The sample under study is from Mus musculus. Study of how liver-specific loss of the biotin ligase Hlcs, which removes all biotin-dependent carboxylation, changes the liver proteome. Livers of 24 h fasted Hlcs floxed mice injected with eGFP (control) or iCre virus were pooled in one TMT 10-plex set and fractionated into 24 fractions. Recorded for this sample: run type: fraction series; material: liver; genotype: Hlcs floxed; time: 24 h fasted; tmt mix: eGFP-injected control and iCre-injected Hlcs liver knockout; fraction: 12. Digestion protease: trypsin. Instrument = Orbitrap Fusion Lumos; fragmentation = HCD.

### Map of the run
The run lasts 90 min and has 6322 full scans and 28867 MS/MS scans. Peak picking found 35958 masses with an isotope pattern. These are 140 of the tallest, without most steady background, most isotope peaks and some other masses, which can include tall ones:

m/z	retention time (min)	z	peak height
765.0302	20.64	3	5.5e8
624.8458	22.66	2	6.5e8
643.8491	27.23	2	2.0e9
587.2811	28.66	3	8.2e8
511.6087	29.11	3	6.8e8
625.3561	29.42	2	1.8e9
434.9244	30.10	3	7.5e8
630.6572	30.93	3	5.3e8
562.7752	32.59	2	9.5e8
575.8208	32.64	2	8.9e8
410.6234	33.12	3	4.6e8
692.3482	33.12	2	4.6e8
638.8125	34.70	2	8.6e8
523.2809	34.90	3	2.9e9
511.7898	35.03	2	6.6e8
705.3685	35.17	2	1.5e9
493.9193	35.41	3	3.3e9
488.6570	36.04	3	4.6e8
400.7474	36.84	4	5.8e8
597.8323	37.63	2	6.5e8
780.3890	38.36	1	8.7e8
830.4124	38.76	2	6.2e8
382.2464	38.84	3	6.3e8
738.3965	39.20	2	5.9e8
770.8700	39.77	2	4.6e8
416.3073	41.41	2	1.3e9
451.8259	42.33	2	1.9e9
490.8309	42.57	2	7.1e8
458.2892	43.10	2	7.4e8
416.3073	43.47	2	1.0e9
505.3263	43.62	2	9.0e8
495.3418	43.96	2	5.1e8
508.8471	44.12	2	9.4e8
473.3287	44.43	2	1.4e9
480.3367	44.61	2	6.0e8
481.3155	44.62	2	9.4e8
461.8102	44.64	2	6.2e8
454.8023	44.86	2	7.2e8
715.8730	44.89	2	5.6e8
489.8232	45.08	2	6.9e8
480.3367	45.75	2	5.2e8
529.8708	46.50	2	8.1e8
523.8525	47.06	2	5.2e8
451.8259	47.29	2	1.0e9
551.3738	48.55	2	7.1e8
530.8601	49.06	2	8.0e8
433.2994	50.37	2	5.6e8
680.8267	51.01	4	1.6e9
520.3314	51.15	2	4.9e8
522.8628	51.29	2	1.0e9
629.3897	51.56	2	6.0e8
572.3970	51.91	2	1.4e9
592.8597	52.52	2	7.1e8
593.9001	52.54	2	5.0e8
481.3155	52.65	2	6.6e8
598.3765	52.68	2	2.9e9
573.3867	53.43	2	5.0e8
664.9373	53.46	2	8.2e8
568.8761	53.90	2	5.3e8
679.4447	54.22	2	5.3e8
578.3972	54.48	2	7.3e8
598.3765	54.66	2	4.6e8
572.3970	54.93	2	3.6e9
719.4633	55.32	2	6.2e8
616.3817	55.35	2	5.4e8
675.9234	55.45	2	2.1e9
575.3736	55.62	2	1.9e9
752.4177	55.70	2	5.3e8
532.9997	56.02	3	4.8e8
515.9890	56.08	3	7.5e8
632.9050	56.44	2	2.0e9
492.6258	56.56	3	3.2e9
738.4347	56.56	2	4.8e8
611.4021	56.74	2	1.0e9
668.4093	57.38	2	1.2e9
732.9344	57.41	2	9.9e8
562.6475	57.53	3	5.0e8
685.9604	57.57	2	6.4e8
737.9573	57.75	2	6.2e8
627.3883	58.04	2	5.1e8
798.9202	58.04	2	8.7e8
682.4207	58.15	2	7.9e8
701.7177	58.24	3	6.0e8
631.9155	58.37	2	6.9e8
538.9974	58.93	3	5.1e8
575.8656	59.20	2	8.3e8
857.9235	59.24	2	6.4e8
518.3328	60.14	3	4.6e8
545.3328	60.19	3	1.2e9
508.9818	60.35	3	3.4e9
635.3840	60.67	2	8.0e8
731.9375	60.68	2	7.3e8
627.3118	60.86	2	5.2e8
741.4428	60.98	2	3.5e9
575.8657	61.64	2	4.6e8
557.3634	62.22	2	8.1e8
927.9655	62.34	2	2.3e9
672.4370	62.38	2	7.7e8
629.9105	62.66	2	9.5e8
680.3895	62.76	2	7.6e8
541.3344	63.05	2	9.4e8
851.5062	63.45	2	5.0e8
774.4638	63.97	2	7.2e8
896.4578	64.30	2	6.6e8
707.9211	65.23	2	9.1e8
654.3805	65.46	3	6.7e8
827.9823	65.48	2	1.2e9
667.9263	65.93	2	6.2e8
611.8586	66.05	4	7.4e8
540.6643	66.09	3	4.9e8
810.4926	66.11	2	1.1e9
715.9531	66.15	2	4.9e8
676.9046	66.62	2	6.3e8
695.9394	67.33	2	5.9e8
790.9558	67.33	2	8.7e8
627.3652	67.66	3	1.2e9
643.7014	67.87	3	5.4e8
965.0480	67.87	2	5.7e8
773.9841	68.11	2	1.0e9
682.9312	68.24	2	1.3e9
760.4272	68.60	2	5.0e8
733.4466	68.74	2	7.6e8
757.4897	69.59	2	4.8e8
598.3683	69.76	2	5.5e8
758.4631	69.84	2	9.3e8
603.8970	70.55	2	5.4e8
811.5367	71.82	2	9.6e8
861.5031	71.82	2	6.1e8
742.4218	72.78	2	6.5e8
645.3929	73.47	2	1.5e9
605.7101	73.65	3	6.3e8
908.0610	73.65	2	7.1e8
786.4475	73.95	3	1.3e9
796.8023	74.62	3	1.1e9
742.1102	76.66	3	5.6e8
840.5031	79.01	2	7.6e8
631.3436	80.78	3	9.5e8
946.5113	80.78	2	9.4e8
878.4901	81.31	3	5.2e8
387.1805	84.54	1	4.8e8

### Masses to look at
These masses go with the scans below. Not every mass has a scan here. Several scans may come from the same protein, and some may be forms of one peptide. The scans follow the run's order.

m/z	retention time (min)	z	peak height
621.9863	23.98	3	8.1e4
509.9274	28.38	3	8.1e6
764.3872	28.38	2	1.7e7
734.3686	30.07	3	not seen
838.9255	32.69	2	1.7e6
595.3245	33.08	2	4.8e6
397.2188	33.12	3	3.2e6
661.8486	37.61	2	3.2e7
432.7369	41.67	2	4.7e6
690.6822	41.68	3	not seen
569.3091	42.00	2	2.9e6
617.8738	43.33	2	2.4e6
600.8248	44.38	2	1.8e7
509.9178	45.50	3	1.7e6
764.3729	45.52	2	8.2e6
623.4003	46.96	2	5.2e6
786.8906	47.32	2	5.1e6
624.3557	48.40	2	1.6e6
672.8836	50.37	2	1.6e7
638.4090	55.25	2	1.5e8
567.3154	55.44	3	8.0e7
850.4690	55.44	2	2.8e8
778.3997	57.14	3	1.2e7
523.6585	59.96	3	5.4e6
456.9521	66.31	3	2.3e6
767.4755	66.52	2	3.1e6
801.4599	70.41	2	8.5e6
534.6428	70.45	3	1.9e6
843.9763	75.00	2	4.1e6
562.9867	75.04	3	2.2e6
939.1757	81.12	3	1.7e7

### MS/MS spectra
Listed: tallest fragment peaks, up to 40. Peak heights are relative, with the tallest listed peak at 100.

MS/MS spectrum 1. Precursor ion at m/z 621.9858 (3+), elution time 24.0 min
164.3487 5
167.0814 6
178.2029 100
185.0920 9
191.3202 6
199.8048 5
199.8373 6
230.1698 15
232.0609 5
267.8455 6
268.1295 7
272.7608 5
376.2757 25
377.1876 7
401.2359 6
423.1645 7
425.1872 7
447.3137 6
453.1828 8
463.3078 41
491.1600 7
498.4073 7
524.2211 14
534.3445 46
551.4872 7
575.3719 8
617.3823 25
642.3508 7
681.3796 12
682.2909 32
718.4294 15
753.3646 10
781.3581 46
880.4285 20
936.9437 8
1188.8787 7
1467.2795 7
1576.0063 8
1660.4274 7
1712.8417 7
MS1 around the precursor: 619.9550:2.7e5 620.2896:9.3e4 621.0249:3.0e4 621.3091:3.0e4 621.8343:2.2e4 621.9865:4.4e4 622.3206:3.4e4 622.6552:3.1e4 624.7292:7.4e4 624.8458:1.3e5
Ions assigned:
230.17 → tag ion
376.28 → y1+
425.19 → a4+
453.18 → b4+
463.31 → y2+
524.22 → b5+
534.34 → y3+
617.38 → y4-CH4SO+
681.38 → y4+
682.29 → b7+
718.43 → y5-CH4SO+
753.36 → a8+
781.36 → b8+
880.43 → b9+
Best hit: SNNHASAVVTTTM[Oxidation]ASK[TMT6plex], near certain
Source protein: Ankyrin repeat domain-containing protein 17 (Ankrd17, Q99NH0)

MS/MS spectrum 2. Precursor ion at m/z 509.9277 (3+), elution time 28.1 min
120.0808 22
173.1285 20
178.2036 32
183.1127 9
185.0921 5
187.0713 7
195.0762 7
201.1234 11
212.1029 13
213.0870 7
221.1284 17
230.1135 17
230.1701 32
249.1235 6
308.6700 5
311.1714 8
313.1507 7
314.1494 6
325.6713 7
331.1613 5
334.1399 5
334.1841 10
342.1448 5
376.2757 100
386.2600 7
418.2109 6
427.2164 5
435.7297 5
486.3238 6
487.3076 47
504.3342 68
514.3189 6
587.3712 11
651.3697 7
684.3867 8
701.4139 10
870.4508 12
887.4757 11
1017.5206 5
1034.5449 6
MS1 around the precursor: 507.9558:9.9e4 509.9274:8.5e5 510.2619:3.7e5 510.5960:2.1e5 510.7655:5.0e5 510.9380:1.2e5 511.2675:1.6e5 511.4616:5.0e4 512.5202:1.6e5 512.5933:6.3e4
Ions assigned:
120.08 → F immonium
173.13 → a2+
183.11 → b2-H2O+
187.07 → internal GE
201.12 → b2+
212.10 → internal TQ-H2O
221.13 → internal TF-CO
230.11 → internal TQ
230.17 → tag ion
249.12 → internal TF
311.17 → b3-H2O+
313.15 → internal TQT-H2O
331.16 → internal TQT
334.14 → internal FGE
376.28 → y1+
486.32 → y2-H2O+
487.31 → y2-NH3+
504.33 → y2+
587.37 → y3-CH4SO+
651.37 → y3+
701.41 → y4-CH4SO+
887.48 → y6-CH4SO+
1034.54 → y7-CH4SO+
Best hit: VTQTFGENM[Oxidation]QK[TMT6plex], likely
Source protein: Apolipoprotein A-IV (Apoa4, P06728), if the peptide is right

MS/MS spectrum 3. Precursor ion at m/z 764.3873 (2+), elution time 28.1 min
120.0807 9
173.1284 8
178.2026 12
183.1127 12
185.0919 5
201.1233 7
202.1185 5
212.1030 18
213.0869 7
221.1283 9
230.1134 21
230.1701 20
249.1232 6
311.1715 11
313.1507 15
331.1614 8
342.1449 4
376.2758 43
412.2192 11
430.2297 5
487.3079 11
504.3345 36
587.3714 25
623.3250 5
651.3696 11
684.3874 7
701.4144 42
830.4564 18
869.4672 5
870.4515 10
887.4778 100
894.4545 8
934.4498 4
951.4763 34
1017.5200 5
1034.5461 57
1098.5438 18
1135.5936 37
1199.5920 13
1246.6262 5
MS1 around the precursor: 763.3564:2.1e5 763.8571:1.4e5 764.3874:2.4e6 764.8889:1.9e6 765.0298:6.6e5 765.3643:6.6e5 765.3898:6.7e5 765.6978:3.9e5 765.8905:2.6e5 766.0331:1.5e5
Ions assigned:
120.08 → F immonium
173.13 → a2+
183.11 → b2-H2O+
201.12 → b2+
230.17 → tag ion
311.17 → b3-H2O+
313.15 → internal TQT-H2O
331.16 → internal TQT
376.28 → y1+
412.22 → b4-H2O+
430.23 → b4+
487.31 → y2-NH3+
504.33 → y2+
587.37 → y3-CH4SO+
651.37 → y3+
701.41 → y4-CH4SO+
830.46 → y5-CH4SO+
887.48 → y6-CH4SO+
894.45 → y5+
934.45 → y6-NH3+
951.48 → y6+
1034.55 → y7-CH4SO+
1098.54 → y7+
1135.59 → y8-CH4SO+
1199.59 → y8+
Best hit: VTQTFGENM[Oxidation]QK[TMT6plex], near certain
Source protein: Apolipoprotein A-IV (Apoa4, P06728)

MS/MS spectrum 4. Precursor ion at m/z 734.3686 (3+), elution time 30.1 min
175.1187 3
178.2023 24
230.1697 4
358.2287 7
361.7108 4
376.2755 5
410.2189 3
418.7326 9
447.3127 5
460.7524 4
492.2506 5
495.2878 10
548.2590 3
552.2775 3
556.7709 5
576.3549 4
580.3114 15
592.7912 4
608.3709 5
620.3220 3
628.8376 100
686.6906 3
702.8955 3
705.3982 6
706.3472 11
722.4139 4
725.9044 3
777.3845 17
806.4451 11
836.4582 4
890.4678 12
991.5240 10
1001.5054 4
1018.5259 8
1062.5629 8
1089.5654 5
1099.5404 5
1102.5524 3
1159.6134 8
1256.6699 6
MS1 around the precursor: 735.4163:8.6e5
Ions assigned:
175.12 → y1+
230.17 → tag ion
358.23 → b1+
361.71 → b4++
410.22 → b5-NH3++
418.73 → b5++
492.25 → b6++
495.29 → b2+
548.26 → b7-NH3++
556.77 → b7++
608.37 → b3+
706.35 → y6+
722.41 → b4+
777.38 → y7+
836.46 → b5+
890.47 → y8+
1001.51 → y9-NH3+
1018.53 → y9+
1089.57 → y10+
Best hit: [TMT6plex]-QHLNNM[Oxidation]EAQLASQSTQR, near certain
Source protein: Nucleoprotein TPR (Tpr, F6ZDS4)

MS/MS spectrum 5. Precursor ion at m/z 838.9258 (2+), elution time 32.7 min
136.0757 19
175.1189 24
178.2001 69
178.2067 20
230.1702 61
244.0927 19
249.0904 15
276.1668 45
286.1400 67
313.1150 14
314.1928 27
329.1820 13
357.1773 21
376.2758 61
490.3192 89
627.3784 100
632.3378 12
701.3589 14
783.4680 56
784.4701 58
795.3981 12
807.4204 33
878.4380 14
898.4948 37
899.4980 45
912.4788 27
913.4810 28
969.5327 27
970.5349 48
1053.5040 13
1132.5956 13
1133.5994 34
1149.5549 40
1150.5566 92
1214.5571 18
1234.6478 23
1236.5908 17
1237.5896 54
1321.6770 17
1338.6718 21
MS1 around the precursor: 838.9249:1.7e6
Ions assigned:
136.08 → Y immonium
230.17 → tag ion
244.09 → internal GDA
286.14 → b3+
329.18 → a4+
357.18 → b4+
376.28 → y1+
490.32 → y2+
627.38 → y3+
783.47 → y5+
898.49 → y6+
969.53 → y7+
1132.60 → y8+
Best hit: LGDASTYADGVHNK[TMT6plex], near certain
Source protein: Apolipoprotein A-IV (Apoa4, P06728)

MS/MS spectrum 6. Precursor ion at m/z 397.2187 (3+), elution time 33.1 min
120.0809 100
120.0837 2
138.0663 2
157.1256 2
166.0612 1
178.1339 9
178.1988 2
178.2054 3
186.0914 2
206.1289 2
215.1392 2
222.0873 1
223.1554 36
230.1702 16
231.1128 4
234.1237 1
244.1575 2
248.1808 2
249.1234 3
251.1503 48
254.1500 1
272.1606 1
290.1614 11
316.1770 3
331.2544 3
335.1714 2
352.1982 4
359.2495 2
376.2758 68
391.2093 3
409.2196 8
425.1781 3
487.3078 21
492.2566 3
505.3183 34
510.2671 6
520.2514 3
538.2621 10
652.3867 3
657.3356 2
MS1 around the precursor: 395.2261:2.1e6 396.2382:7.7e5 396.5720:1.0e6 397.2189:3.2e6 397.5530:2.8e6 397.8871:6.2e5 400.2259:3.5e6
Ions assigned:
120.08 → F immonium
215.14 → internal LT
223.16 → a2+
230.17 → tag ion
244.16 → y2-H2O++
251.15 → b2+
254.15 → internal LTG-H2O
272.16 → internal LTG
352.20 → b3+
359.25 → y1-NH3+
376.28 → y1+
409.22 → b4+
487.31 → y2-H2O+
505.32 → y2+
510.27 → a5+
520.25 → b5-H2O+
538.26 → b5+
652.39 → y3+
Best hit: HLTGEFEK[TMT6plex], near certain
Source protein: GTP-binding nuclear protein Ran (Ran, P62827) (or a close relative)

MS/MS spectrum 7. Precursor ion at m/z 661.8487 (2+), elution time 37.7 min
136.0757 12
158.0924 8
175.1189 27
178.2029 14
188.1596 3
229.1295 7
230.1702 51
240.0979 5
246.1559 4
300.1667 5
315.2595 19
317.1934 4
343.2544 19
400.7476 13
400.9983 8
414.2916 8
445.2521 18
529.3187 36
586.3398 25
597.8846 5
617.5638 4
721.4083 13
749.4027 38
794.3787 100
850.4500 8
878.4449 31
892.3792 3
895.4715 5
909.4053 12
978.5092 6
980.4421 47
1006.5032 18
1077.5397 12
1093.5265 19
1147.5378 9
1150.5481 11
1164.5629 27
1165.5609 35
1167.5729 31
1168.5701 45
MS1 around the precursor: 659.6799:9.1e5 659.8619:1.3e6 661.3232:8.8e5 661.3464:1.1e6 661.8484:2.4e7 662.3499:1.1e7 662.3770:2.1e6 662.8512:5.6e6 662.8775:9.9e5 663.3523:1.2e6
Ions assigned:
136.08 → Y immonium
158.09 → y1-NH3+
175.12 → y1+
229.13 → y2-NH3+
230.17 → tag ion
246.16 → y2+
300.17 → y3-NH3+
315.26 → a1+
317.19 → y3+
343.25 → b1+
414.29 → b2+
445.25 → y4+
529.32 → b3+
586.34 → b4+
721.41 → a5+
749.40 → b5+
794.38 → y7+
850.45 → a6+
878.44 → b6+
892.38 → y8-NH3+
909.41 → y8+
978.51 → a7+
980.44 → y9+
1006.50 → b7+
1077.54 → b8+
Best hit: [TMT6plex]-IADGYEQAAR, near certain
Source protein: T-complex protein 1 subunit epsilon (Cct5, P80316)

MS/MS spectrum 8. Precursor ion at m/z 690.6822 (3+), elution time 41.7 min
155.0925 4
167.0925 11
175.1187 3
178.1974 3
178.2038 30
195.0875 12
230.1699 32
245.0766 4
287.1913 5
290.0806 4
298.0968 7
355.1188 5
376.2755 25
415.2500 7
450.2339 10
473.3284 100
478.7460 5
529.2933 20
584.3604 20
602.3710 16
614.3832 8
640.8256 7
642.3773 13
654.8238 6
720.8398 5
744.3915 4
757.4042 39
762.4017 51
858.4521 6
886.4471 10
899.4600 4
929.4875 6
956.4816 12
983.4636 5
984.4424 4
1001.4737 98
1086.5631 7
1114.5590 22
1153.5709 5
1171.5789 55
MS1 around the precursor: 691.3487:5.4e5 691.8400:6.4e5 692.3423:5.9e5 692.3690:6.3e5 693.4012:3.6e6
Ions assigned:
167.09 → internal GH-CO
195.09 → internal GH
230.17 → tag ion
245.08 → internal DE
287.19 → b1+
290.08 → internal C[Carbamidomethyl]E
298.10 → internal HC[Carbamidomethyl]
355.12 → internal GHC[Carbamidomethyl]
376.28 → y1+
415.25 → b2+
450.23 → y5++
473.33 → y2+
478.75 → y6++
529.29 → b3+
584.36 → y3-H2O+
602.37 → y3+
614.38 → a4+
642.38 → b4+
654.82 → b10++
744.39 → y4-H2O+
757.40 → b5+
762.40 → y4+
858.45 → a6+
886.45 → b6+
899.46 → y5+
956.48 → y6+
983.46 → b7-H2O+
984.44 → b7-NH3+
1001.47 → b7+
1086.56 → a8+
1114.56 → b8+
1153.57 → b9-H2O+
1171.58 → b9+
Best hit: [TMT6plex]-GQNLDEDLGHC[Carbamidomethyl]EPK[TMT6plex], near certain
Source protein: GrpE protein homolog 1, mitochondrial (Grpel1, Q99LP6)

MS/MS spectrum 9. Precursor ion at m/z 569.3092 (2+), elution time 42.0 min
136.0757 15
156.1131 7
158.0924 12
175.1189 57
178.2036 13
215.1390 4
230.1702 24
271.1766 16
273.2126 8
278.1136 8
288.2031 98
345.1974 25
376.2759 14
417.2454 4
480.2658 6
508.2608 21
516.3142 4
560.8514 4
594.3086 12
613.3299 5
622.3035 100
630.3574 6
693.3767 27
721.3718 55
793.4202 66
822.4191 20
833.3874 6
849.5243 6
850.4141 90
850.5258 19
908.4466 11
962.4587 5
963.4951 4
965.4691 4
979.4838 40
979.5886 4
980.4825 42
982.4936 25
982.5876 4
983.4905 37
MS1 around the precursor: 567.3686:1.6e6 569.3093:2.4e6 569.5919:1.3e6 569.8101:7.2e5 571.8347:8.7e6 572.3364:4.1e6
Ions assigned:
136.08 → Y immonium
158.09 → y1-NH3+
175.12 → y1+
230.17 → tag ion
271.18 → y2-NH3+
278.11 → internal YN
288.20 → y2+
345.20 → b1+
417.25 → y3+
480.27 → a2+
508.26 → b2+
516.31 → y4+
594.31 → a3+
613.33 → y5-NH3+
622.30 → b3+
630.36 → y5+
693.38 → a4+
721.37 → b4+
793.42 → y6+
822.42 → a5+
833.39 → b5-NH3+
850.41 → b5+
963.50 → b6+
Best hit: [TMT6plex]-DYNVEIR, near certain
Source protein: Bis(5'-nucleosyl)-tetraphosphatase [asymmetrical] (Nudt2, P56380)

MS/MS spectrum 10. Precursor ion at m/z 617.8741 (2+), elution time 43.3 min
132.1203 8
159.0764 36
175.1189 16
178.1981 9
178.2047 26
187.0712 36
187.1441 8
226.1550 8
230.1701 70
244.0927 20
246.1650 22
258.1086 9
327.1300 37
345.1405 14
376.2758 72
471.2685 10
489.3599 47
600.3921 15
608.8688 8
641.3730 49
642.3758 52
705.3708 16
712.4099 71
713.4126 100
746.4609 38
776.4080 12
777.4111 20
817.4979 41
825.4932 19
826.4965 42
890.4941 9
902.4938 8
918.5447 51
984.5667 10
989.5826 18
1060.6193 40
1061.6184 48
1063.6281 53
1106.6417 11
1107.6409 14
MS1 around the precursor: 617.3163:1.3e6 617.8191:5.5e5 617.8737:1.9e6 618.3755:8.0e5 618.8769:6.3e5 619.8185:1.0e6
Ions assigned:
230.17 → tag ion
376.28 → y1+
489.36 → y2+
600.39 → y3-NH3+
608.87 → prec-H2O++
746.46 → y4+
817.50 → y5+
918.54 → y6+
Best hit: [TMT6plex]-STAEQLK[TMT6plex], very likely
Source protein: Hmmr protein (Hmmr, Q8VDR2)

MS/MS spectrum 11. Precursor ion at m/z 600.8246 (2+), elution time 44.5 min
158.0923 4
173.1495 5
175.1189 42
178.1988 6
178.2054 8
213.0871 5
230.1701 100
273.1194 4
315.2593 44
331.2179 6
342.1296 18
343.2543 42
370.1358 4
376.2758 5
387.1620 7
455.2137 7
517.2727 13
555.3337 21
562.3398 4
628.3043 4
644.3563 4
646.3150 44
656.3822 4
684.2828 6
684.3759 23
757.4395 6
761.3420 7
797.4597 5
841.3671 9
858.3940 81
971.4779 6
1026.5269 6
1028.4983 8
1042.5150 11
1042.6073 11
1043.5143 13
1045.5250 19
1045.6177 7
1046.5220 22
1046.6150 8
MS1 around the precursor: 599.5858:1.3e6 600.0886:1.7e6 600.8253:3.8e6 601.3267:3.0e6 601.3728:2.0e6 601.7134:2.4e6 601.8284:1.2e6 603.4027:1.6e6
Ions assigned:
158.09 → y1-NH3+
175.12 → y1+
213.09 → internal PD
230.17 → tag ion
273.12 → y2-NH3+
315.26 → a1+
342.13 → internal PDE
343.25 → b1+
387.16 → y3-NH3+
455.21 → internal PDEI
517.27 → y4+
555.33 → b3+
628.30 → y5-H2O+
646.32 → y5+
656.38 → a4+
684.28 → internal PDEIND
684.38 → b4+
761.34 → y6+
797.46 → b5+
841.37 → y7-NH3+
858.39 → y7+
1026.53 → b7+
Best hit: [TMT6plex]-IPDEINDR, near certain
Source protein: Programmed cell death protein 10 (Pdcd10, Q8VE70)

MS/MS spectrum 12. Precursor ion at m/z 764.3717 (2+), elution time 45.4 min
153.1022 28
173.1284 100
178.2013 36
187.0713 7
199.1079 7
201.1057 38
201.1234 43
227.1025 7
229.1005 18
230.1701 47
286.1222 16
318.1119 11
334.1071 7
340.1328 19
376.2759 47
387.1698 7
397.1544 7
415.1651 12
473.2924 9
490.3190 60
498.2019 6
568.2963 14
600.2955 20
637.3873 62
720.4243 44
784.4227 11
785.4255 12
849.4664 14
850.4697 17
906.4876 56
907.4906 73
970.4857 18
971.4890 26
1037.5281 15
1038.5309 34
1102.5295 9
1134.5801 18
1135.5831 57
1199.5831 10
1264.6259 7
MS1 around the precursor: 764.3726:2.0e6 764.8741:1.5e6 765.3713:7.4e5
Ions assigned:
173.13 → a2+
201.12 → b2+
230.17 → tag ion
286.12 → internal PMG
318.11 → internal MGE
334.11 → internal GEM[Oxidation]
376.28 → y1+
415.17 → internal EPMG
473.29 → y2-NH3+
490.32 → y2+
637.39 → y3+
720.42 → y4-CH4SO+
784.42 → y4+
849.47 → y5-CH4SO+
906.49 → y6-CH4SO+
970.49 → y6+
1037.53 → y7-CH4SO+
1134.58 → y8-CH4SO+
Best hit: TVEPMGEM[Oxidation]FNK[TMT6plex], near certain
Source protein: Apolipoprotein A-IV (Apoa4, P06728)

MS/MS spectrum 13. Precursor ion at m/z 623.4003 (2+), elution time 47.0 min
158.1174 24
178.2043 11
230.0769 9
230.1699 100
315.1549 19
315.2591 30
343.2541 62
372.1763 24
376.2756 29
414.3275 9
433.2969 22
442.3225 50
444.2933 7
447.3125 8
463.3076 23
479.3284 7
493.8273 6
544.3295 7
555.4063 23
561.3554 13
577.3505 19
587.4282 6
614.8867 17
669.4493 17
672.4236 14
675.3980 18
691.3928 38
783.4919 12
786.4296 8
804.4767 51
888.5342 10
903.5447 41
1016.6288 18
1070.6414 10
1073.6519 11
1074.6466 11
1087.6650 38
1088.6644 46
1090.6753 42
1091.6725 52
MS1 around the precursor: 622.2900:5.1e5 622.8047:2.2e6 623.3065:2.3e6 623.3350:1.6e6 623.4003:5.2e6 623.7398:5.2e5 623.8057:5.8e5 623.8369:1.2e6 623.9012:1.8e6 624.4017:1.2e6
Ions assigned:
230.17 → tag ion
315.26 → a1+
343.25 → b1+
376.28 → y1+
414.33 → a2+
442.32 → b2+
463.31 → y2+
555.41 → b3+
577.35 → y3+
614.89 → prec-NH3++
669.45 → b4+
691.39 → y4+
783.49 → b5+
804.48 → y5+
903.54 → y6+
Best hit: [TMT6plex]-LVLNNSK[TMT6plex], near certain
Source protein: Tubulin-specific chaperone cofactor E-like protein (Tbcel, Q8C5W3)

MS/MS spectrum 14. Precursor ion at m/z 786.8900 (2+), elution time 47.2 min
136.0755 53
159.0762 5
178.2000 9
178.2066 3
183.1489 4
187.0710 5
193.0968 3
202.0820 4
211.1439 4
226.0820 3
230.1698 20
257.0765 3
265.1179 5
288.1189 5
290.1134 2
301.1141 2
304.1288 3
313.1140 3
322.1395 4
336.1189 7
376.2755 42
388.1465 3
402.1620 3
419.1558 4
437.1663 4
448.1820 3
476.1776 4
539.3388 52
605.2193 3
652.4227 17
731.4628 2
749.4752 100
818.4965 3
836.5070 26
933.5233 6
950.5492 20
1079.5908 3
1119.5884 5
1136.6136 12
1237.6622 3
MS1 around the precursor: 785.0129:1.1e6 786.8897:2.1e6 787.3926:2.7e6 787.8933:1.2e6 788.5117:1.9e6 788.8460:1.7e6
Ions assigned:
136.08 → Y immonium
159.08 → internal TG
183.15 → internal PL-CO
187.07 → internal GE
202.08 → internal NS
211.14 → internal PL
230.17 → tag ion
265.12 → internal YT
288.12 → internal TGE
301.11 → internal GEN
304.13 → internal GYT-H2O
322.14 → internal GYT
336.12 → b3+
376.28 → y1+
388.15 → internal GENS
402.16 → internal TGEN
419.16 → b4-H2O+
437.17 → b4+
476.18 → b5-H2O+
539.34 → y2+
605.22 → b6-H2O+
652.42 → y3+
731.46 → y4-H2O+
749.48 → y4+
818.50 → y5-H2O+
836.51 → y5+
933.52 → y6-NH3+
950.55 → y6+
1079.59 → y7+
1119.59 → y8-NH3+
1136.61 → y8+
1237.66 → y9+
Best hit: DGYTGENSPLYK[TMT6plex], near certain
Source protein: Chitinase-like protein 3 (Chil3, O35744)

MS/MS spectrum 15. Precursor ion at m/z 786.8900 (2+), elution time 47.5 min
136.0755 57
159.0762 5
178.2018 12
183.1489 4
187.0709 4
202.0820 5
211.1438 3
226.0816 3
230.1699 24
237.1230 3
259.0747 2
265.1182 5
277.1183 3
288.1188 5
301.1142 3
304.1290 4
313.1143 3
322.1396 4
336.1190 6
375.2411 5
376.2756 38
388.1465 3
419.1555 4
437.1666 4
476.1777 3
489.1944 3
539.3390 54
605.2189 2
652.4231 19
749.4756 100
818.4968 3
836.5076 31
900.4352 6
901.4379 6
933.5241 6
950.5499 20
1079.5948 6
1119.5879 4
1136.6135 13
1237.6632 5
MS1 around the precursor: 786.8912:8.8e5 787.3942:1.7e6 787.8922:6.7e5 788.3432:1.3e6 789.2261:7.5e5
The same precursor as scan 14 and at about the same time. Recurring here: that scan's y2+, y3+, y4+, y5+, y6+, y7+, y8+ and y9+.
Ions assigned:
136.08 → Y immonium
159.08 → internal TG
183.15 → internal PL-CO
187.07 → internal GE
202.08 → internal NS
211.14 → internal PL
230.17 → tag ion
237.12 → internal YT-CO
265.12 → internal YT
288.12 → internal TGE
301.11 → internal GEN
304.13 → internal GYT-H2O
322.14 → internal GYT
336.12 → b3+
376.28 → y1+
388.15 → internal GENS
419.16 → b4-H2O+
437.17 → b4+
476.18 → b5-H2O+
539.34 → y2+
605.22 → b6-H2O+
652.42 → y3+
749.48 → y4+
818.50 → y5-H2O+
836.51 → y5+
933.52 → y6-NH3+
950.55 → y6+
1079.59 → y7+
1119.59 → y8-NH3+
1136.61 → y8+
1237.66 → y9+
Best hit: DGYTGENSPLYK[TMT6plex], near certain
Source protein: Chitinase-like protein 3 (Chil3, O35744)

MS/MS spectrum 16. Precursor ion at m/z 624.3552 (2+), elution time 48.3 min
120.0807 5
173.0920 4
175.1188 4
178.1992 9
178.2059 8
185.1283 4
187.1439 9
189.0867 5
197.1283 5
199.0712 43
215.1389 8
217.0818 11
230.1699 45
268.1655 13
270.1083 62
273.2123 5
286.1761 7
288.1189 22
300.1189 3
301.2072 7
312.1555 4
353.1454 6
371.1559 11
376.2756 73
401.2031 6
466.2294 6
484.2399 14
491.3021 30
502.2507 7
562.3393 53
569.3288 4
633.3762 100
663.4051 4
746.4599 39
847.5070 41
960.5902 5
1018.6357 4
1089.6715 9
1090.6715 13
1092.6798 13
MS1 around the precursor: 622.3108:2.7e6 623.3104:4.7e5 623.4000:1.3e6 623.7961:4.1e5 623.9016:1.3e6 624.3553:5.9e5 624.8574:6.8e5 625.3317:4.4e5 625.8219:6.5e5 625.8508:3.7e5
Ions assigned:
173.09 → internal TA
185.13 → internal AL
187.14 → internal LT-CO
189.09 → a2+
197.13 → internal LT-H2O
199.07 → b2-H2O+
215.14 → internal LT
217.08 → b2+
230.17 → tag ion
268.17 → internal TAL-H2O
270.11 → b3-H2O+
286.18 → internal TAL
288.12 → b3+
376.28 → y1+
401.20 → b4+
484.24 → b5-H2O+
491.30 → y2+
502.25 → b5+
562.34 → y3+
633.38 → y4+
746.46 → y5+
847.51 → y6+
960.59 → y7+
Best hit: DTALTIAADK[TMT6plex], near certain
Source protein: Ankyrin repeat domain-containing protein 17 (Ankrd17, Q99NH0)

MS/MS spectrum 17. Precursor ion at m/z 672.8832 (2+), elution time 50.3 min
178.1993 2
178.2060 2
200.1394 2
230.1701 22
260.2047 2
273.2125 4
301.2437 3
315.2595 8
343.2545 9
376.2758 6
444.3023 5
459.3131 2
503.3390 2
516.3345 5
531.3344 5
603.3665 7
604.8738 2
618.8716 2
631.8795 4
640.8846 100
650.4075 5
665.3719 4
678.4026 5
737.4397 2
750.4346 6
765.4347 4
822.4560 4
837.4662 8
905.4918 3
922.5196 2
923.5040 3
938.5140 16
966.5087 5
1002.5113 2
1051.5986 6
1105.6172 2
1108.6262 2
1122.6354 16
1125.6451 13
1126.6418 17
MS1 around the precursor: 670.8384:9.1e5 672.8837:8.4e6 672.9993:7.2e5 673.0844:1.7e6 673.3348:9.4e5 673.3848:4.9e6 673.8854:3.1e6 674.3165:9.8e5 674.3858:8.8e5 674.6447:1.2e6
Ions assigned:
230.17 → tag ion
315.26 → a1+
343.25 → b1+
376.28 → y1+
444.30 → b2+
459.31 → y2-CH4SO+
503.34 → a3+
516.33 → y3-CH4SO+
531.33 → b3+
603.37 → y4-CH4SO+
640.88 → prec-CH4SO++
650.41 → a4+
678.40 → b4+
737.44 → a5+
750.43 → y5-CH4SO+
765.43 → b5+
822.46 → b6+
837.47 → y6-CH4SO+
905.49 → b7-CH4SO+
938.51 → y7-CH4SO+
1002.51 → y7+
Best hit: [TMT6plex]-LTSFSGM[Oxidation]K[TMT6plex], near certain
Source protein: Selenide, water dikinase 2 (Sephs2, P97364)

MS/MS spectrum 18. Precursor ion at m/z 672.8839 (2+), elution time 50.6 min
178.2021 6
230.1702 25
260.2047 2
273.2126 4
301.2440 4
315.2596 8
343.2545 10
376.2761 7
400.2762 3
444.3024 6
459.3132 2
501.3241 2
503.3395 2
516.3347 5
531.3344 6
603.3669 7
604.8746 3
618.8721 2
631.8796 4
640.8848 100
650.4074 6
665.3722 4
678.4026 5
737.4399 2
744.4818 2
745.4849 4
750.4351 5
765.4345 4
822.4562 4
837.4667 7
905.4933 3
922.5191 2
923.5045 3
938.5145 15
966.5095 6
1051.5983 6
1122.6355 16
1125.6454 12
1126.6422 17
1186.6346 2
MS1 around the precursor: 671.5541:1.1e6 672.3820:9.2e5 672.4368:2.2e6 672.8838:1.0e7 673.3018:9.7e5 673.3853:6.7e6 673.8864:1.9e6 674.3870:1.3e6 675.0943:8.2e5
The same precursor as scan 17 and at about the same time. Recurring here: that scan's b1+, b2+, b3+, b4+, b5+, b6+ and y1+.
Ions assigned:
230.17 → tag ion
315.26 → a1+
343.25 → b1+
376.28 → y1+
444.30 → b2+
459.31 → y2-CH4SO+
503.34 → a3+
516.33 → y3-CH4SO+
531.33 → b3+
603.37 → y4-CH4SO+
640.88 → prec-CH4SO++
650.41 → a4+
678.40 → b4+
737.44 → a5+
750.44 → y5-CH4SO+
765.43 → b5+
822.46 → b6+
837.47 → y6-CH4SO+
905.49 → b7-CH4SO+
938.51 → y7-CH4SO+
Best hit: [TMT6plex]-LTSFSGM[Oxidation]K[TMT6plex], near certain
Source protein: Selenide, water dikinase 2 (Sephs2, P97364)

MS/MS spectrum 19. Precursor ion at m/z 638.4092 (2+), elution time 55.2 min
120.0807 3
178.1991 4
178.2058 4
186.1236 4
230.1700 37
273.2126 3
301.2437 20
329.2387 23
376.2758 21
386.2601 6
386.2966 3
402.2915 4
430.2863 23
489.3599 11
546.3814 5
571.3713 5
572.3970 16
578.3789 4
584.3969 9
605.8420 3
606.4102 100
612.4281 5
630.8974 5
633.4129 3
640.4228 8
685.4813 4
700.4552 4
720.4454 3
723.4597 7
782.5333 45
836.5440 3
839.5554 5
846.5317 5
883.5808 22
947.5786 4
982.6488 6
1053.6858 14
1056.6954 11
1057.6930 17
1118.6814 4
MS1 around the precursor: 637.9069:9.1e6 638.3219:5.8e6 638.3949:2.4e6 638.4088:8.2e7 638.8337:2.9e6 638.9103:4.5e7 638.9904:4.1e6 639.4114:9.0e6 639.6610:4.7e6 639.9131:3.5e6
Ions assigned:
230.17 → tag ion
301.24 → a1+
329.24 → b1+
376.28 → y1+
402.29 → a2+
430.29 → b2+
489.36 → y2+
572.40 → y3-CH4SO+
606.41 → prec-CH4SO++
612.43 → a4+
640.42 → b4+
685.48 → y4-CH4SO+
723.46 → b5-CH4SO+
782.53 → y5-CH4SO+
836.54 → b6-CH4SO+
846.53 → y5+
883.58 → y6-CH4SO+
947.58 → y6+
Best hit: [TMT6plex]-VTPLM[Oxidation]IK[TMT6plex], very likely
Source protein: Selenide, water dikinase 2 (Sephs2, P97364) (or a close relative)

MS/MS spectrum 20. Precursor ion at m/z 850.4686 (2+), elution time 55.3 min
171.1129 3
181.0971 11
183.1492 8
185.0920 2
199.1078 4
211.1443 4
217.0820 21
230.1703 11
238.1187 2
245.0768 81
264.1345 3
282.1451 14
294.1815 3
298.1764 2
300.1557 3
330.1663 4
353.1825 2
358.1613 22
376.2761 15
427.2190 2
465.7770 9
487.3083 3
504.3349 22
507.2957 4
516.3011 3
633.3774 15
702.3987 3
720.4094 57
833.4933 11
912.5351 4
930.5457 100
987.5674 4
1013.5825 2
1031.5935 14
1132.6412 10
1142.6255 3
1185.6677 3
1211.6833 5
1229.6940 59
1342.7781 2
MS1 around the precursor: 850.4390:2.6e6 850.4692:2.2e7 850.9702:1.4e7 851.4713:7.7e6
Ions assigned:
171.11 → internal PT-CO
181.10 → internal PT-H2O
183.15 → internal LP-CO
199.11 → internal PT
211.14 → internal LP
217.08 → a2+
230.17 → tag ion
245.08 → b2+
282.15 → internal PTT-H2O
298.18 → internal PIS
300.16 → internal PTT
330.17 → a3+
358.16 → b3+
376.28 → y1+
427.22 → internal PISE
465.78 → y6++
487.31 → y2-NH3+
504.33 → y2+
507.30 → y7-H2O++
516.30 → y7++
633.38 → y3+
702.40 → y4-H2O+
720.41 → y4+
833.49 → y5+
912.54 → y6-H2O+
930.55 → y6+
1013.58 → y7-H2O+
1031.59 → y7+
1132.64 → y8+
1211.68 → y9-H2O+
1229.69 → y9+
1342.78 → y10+
Best hit: DEILPTTPISEQK[TMT6plex], near certain
Source protein: Small ribosomal subunit protein uS3 (Rps3, P62908)

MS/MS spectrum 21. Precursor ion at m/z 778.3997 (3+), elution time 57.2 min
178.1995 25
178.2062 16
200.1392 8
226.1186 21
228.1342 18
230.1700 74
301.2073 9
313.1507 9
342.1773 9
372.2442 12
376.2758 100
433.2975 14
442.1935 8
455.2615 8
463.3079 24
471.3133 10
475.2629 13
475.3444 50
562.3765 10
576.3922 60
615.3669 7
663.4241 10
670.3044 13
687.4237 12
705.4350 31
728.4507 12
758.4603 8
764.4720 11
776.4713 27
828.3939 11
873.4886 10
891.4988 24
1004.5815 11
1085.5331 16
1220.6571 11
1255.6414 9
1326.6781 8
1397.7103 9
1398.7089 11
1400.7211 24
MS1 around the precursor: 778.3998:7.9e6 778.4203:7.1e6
Ions assigned:
200.14 → a3+
226.12 → internal PQ
228.13 → b3+
230.17 → tag ion
313.15 → internal PQS
342.18 → b4+
376.28 → y1+
442.19 → internal PQSE
455.26 → b5+
475.34 → y2+
576.39 → y3+
670.30 → internal PQSELD
687.42 → y4-H2O+
705.44 → y4+
758.46 → y5-H2O+
776.47 → y5+
873.49 → y6-H2O+
891.50 → y6+
1004.58 → y7+
1220.66 → y9+
Best hit: GGINLTATC[Carbamidomethyl]PQSELDAETVK[TMT6plex], near certain
Source protein: Developmentally-regulated GTP-binding protein 1 (Drg1, P32233)

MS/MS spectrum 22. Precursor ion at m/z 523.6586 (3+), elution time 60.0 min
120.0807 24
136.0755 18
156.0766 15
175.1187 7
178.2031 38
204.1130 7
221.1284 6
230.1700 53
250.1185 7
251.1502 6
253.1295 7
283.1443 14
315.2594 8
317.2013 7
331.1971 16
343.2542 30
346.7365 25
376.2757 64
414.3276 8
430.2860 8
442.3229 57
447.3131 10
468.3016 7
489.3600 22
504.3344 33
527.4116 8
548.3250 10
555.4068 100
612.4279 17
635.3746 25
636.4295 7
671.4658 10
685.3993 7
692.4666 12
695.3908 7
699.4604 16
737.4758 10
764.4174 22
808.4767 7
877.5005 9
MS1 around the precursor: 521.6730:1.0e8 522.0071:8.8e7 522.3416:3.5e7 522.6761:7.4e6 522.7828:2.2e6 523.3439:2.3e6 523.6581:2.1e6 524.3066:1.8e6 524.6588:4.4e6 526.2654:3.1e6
Ions assigned:
230.17 → tag ion
251.15 → internal IH
315.26 → a1+
343.25 → b1+
346.74 → b4++
376.28 → y1+
414.33 → a2+
430.29 → y2-NH3+
442.32 → b2+
447.31 → y2+
504.33 → y3+
527.41 → a3+
555.41 → b3+
635.37 → y4+
692.47 → b4+
764.42 → y5+
877.50 → y6+
Best hit: [TMT6plex]-IVIHLEMGAK[TMT6plex], near certain
Source protein: Carboxypeptidase Q (Cpq, Q9WVJ3)

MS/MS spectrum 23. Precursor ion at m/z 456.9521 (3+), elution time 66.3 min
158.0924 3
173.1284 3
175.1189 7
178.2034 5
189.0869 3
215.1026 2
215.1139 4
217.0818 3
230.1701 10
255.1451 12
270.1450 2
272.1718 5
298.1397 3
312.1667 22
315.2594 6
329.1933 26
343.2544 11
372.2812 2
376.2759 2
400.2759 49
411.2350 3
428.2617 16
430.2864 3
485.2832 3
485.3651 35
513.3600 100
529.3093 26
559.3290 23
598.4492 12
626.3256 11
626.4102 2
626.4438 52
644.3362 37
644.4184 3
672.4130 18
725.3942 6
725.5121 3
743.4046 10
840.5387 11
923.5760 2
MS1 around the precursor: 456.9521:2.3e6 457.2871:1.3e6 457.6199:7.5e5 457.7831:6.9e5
Ions assigned:
158.09 → y1-NH3+
175.12 → y1+
189.09 → internal DT-CO
215.10 → internal VD
217.08 → internal DT
230.17 → tag ion
255.15 → y2-NH3+
272.17 → y2+
312.17 → y3-NH3+
315.26 → a1+
329.19 → y3+
343.25 → b1+
372.28 → a2+
400.28 → b2+
411.24 → y4-NH3+
428.26 → y4+
485.37 → a3+
513.36 → b3+
529.31 → y5+
598.45 → a4+
626.33 → y6-H2O+
626.44 → b4+
644.34 → y6+
725.39 → y7-H2O+
725.51 → b5+
743.40 → y7+
840.54 → b6+
923.58 → b7-H2O+
Best hit: [TMT6plex]-LGLLVDTVGPR, near certain
Source protein: Carboxypeptidase Q (Cpq, Q9WVJ3)

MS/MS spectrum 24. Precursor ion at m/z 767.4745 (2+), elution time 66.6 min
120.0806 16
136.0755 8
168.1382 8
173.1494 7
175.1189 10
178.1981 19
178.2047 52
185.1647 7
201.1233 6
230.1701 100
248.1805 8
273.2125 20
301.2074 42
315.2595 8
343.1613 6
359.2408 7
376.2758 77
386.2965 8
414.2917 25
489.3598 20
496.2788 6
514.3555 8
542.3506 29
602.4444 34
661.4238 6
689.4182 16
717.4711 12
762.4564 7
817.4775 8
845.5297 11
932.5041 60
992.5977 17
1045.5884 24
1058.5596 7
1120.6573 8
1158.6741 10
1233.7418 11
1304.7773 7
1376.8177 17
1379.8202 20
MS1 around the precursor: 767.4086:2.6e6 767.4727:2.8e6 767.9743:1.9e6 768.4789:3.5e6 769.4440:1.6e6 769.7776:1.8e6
Ions assigned:
120.08 → F immonium
230.17 → tag ion
273.21 → a1+
301.21 → b1+
359.24 → y4++
376.28 → y1+
386.30 → a2+
414.29 → b2+
489.36 → y2+
514.36 → a3+
542.35 → b3+
602.44 → y3+
661.42 → a4+
689.42 → b4+
717.47 → y4+
817.48 → b5+
845.53 → y5+
932.50 → b6+
992.60 → y6+
1045.59 → b7+
1120.66 → y7+
1158.67 → b8+
1233.74 → y8+
Best hit: [TMT6plex]-ALQFQDLIK[TMT6plex], near certain
Source protein: Immunity-related GTPase family M protein 3 (Igtp, Q9DCE9)

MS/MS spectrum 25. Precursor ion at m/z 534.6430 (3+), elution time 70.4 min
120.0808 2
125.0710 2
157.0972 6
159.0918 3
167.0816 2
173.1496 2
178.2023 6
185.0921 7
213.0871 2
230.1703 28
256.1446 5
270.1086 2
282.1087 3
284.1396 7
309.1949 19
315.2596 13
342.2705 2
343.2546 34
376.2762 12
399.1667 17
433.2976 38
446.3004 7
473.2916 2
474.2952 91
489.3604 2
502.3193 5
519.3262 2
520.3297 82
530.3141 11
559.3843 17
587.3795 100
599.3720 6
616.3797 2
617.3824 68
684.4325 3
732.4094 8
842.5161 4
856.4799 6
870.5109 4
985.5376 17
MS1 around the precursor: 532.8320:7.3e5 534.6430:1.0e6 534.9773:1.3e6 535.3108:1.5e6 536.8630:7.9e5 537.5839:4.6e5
Ions assigned:
157.10 → internal PS-CO
159.09 → W immonium
167.08 → internal PS-H2O
185.09 → internal PS
213.09 → internal DP
230.17 → tag ion
256.14 → internal PW-CO
284.14 → internal PW
309.19 → y4++
315.26 → a1+
343.25 → b1+
376.28 → y1+
399.17 → internal PWD
433.30 → y2+
446.30 → a2+
474.30 → b2+
502.32 → y3-H2O+
520.33 → y3+
559.38 → a3+
587.38 → b3+
599.37 → y4-H2O+
617.38 → y4+
684.43 → b4+
732.41 → y5+
842.52 → a5+
870.51 → b5+
985.54 → b6+
Best hit: [TMT6plex]-IMLPWDPSGK[TMT6plex], near certain
Source protein: Small ribosomal subunit protein uS3 (Rps3, P62908)

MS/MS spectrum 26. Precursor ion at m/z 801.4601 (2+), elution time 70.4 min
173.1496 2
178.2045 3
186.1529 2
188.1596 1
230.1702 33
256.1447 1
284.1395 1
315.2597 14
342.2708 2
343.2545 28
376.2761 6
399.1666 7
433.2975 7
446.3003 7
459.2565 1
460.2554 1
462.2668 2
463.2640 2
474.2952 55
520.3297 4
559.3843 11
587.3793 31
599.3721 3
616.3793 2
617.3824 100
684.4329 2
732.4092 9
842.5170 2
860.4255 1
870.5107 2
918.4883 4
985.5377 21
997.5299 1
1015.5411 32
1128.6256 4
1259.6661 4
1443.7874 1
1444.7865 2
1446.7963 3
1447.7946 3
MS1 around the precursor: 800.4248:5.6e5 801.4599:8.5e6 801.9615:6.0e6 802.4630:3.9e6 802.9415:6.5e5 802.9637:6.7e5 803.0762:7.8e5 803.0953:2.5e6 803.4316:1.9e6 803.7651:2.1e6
Same neutral mass as scan 25, at another charge and at about the same time. Recurring here: scan 25's b4+, b5+, b6+, y1+, y2+, y3+, y4+ and y5+.
Ions assigned:
230.17 → tag ion
256.14 → internal PW-CO
284.14 → internal PW
315.26 → a1+
343.25 → b1+
376.28 → y1+
399.17 → internal PWD
433.30 → y2+
446.30 → a2+
474.30 → b2+
520.33 → y3+
559.38 → a3+
587.38 → b3+
599.37 → y4-H2O+
617.38 → y4+
684.43 → b4+
732.41 → y5+
842.52 → a5+
870.51 → b5+
918.49 → y6+
985.54 → b6+
997.53 → y7-H2O+
1015.54 → y7+
1128.63 → y8+
1259.67 → y9+
Best hit: [TMT6plex]-IMLPWDPSGK[TMT6plex], near certain
Source protein: Small ribosomal subunit protein uS3 (Rps3, P62908)

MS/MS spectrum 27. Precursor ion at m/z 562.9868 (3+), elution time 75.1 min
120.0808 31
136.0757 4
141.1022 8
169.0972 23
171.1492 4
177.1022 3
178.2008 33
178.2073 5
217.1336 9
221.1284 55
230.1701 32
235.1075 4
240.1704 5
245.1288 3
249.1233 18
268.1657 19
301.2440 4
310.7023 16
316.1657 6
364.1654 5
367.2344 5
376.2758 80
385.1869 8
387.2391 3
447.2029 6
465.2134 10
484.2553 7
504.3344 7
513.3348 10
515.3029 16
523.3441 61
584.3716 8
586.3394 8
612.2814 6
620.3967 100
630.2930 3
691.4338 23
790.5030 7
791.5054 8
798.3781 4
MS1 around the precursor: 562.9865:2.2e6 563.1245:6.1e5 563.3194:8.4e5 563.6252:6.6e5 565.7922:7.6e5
Ions assigned:
120.08 → F immonium
141.10 → internal PA-CO
169.10 → internal PA
217.13 → internal FP-CO
221.13 → a2+
230.17 → tag ion
235.11 → internal FS
245.13 → internal FP
249.12 → b2+
268.17 → internal PAV
310.70 → y3++
316.17 → internal FPA
367.23 → internal PAVV
376.28 → y1+
387.24 → y5-NH3++
465.21 → b4-H2O+
523.34 → y2+
612.28 → b5-H2O+
620.40 → y3+
630.29 → b5+
691.43 → y4+
790.50 → y5+
798.38 → b7+
Best hit: TFFSFPAVVAPFK[TMT6plex], near certain
Source protein: Glycine--tRNA ligase (Gars1, Q9CZD3)

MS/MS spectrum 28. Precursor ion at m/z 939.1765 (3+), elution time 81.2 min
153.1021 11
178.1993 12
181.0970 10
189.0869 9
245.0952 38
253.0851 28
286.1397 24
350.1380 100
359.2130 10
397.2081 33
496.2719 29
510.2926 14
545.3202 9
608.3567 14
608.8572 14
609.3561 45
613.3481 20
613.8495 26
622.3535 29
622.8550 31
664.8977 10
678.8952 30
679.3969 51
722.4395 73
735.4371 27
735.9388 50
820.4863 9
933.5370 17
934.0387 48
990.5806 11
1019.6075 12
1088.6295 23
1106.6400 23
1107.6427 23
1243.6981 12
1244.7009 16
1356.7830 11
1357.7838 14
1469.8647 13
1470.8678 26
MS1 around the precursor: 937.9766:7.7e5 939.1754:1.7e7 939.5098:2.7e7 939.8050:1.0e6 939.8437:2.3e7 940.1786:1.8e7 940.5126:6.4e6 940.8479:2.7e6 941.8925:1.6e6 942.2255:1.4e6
Ions assigned:
189.09 → y2-CH4SO+
245.10 → internal PM[Oxidation]
253.09 → y2+
286.14 → y3-CH4SO+
350.14 → y3+
359.21 → b1+
397.21 → internal PALD
496.27 → b2+
510.29 → internal PALDL
609.36 → b3+
613.35 → b9-H2O++
613.85 → b9-H2O++ M+1
622.35 → b9++
622.86 → b9++ M+1
678.90 → b10++
722.44 → b4+
735.44 → b11++
933.54 → b15++
1019.61 → b7+
1088.63 → b8-H2O+
1106.64 → b8+
1107.64 → b8+ M+1
1243.70 → b9+
1244.70 → b9+ M+1
1356.78 → b10+
1357.78 → b10+ M+1
1469.86 → b11+
Best hit: [TMT6plex]-EHILPSLSHLLPALDLLEASSPM[Oxidation]S, near certain
Source protein: Haloacid dehalogenase-like hydrolase domain-containing protein 3 (Hdhd3, Q9CYW4)

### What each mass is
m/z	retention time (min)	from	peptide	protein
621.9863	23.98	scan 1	SNNHASAVVTTTM[Oxidation]ASK[TMT6plex]	Ankrd17
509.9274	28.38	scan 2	VTQTFGENM[Oxidation]QK[TMT6plex] (uncertain)	Apoa4, if the peptide is right
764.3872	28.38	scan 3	VTQTFGENM[Oxidation]QK[TMT6plex]	Apoa4
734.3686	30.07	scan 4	[TMT6plex]-QHLNNM[Oxidation]EAQLASQSTQR	Tpr
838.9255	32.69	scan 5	LGDASTYADGVHNK[TMT6plex]	Apoa4
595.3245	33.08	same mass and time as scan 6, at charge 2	HLTGEFEK[TMT6plex]	Ran (or a close relative)
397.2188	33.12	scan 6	HLTGEFEK[TMT6plex]	Ran (or a close relative)
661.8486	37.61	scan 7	[TMT6plex]-IADGYEQAAR	Cct5
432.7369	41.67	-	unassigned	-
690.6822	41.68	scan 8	[TMT6plex]-GQNLDEDLGHC[Carbamidomethyl]EPK[TMT6plex]	Grpel1
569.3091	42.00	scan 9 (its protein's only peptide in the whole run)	[TMT6plex]-DYNVEIR	Nudt2 (rests on one peptide)
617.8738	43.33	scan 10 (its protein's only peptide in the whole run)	[TMT6plex]-STAEQLK[TMT6plex]	Hmmr (rests on one peptide)
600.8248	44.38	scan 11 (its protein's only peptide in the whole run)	[TMT6plex]-IPDEINDR	Pdcd10 (rests on one peptide)
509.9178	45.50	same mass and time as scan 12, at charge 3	TVEPMGEM[Oxidation]FNK[TMT6plex]	Apoa4
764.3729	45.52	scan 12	TVEPMGEM[Oxidation]FNK[TMT6plex]	Apoa4
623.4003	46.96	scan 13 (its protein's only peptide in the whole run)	[TMT6plex]-LVLNNSK[TMT6plex]	Tbcel (rests on one peptide)
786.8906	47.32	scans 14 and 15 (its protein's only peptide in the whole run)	DGYTGENSPLYK[TMT6plex]	Chil3 (rests on one peptide)
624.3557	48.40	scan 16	DTALTIAADK[TMT6plex]	Ankrd17
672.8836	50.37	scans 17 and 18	[TMT6plex]-LTSFSGM[Oxidation]K[TMT6plex]	Sephs2
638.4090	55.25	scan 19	[TMT6plex]-VTPLM[Oxidation]IK[TMT6plex]	Sephs2 (or a close relative)
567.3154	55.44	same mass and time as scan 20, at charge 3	DEILPTTPISEQK[TMT6plex]	Rps3
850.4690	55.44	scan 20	DEILPTTPISEQK[TMT6plex]	Rps3
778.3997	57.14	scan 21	GGINLTATC[Carbamidomethyl]PQSELDAETVK[TMT6plex]	Drg1
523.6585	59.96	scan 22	[TMT6plex]-IVIHLEMGAK[TMT6plex]	Cpq
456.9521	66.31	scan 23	[TMT6plex]-LGLLVDTVGPR	Cpq
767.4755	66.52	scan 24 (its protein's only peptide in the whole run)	[TMT6plex]-ALQFQDLIK[TMT6plex]	Igtp (rests on one peptide)
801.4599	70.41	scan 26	[TMT6plex]-IMLPWDPSGK[TMT6plex]	Rps3
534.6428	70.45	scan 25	[TMT6plex]-IMLPWDPSGK[TMT6plex]	Rps3
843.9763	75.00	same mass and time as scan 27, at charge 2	TFFSFPAVVAPFK[TMT6plex]	Gars1
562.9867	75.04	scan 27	TFFSFPAVVAPFK[TMT6plex]	Gars1
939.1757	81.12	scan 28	[TMT6plex]-EHILPSLSHLLPALDLLEASSPM[Oxidation]S	Hdhd3

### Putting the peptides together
- Scans 1 and 16: 2 peptides of Ankyrin repeat domain-containing protein 17 (Ankrd17, Q99NH0). These scans cover residues 1317-1326 and 1631-1646 of its 2603 residues.
- Scans 3, 5 and 12: 3 peptides of Apolipoprotein A-IV (Apoa4, P06728). These scans cover residues 66-79, 120-130 and 306-316 of its 395 residues. Scan 2 may belong here too.
- Scans 17, 18 and 19: 2 peptides of Selenide, water dikinase 2 (Sephs2, P97364). These scans cover residues 54-61 and 194-200 of its 452 residues. 1 of the peptides could also come from a close relative.
- Scans 20, 25 and 26: 2 peptides of Small ribosomal subunit protein uS3 (Rps3, P62908). These scans cover residues 188-197 and 215-227 of its 243 residues.
- Scans 22 and 23: 2 peptides of Carboxypeptidase Q (Cpq, Q9WVJ3). These scans cover residues 65-75 and 250-259 of its 470 residues.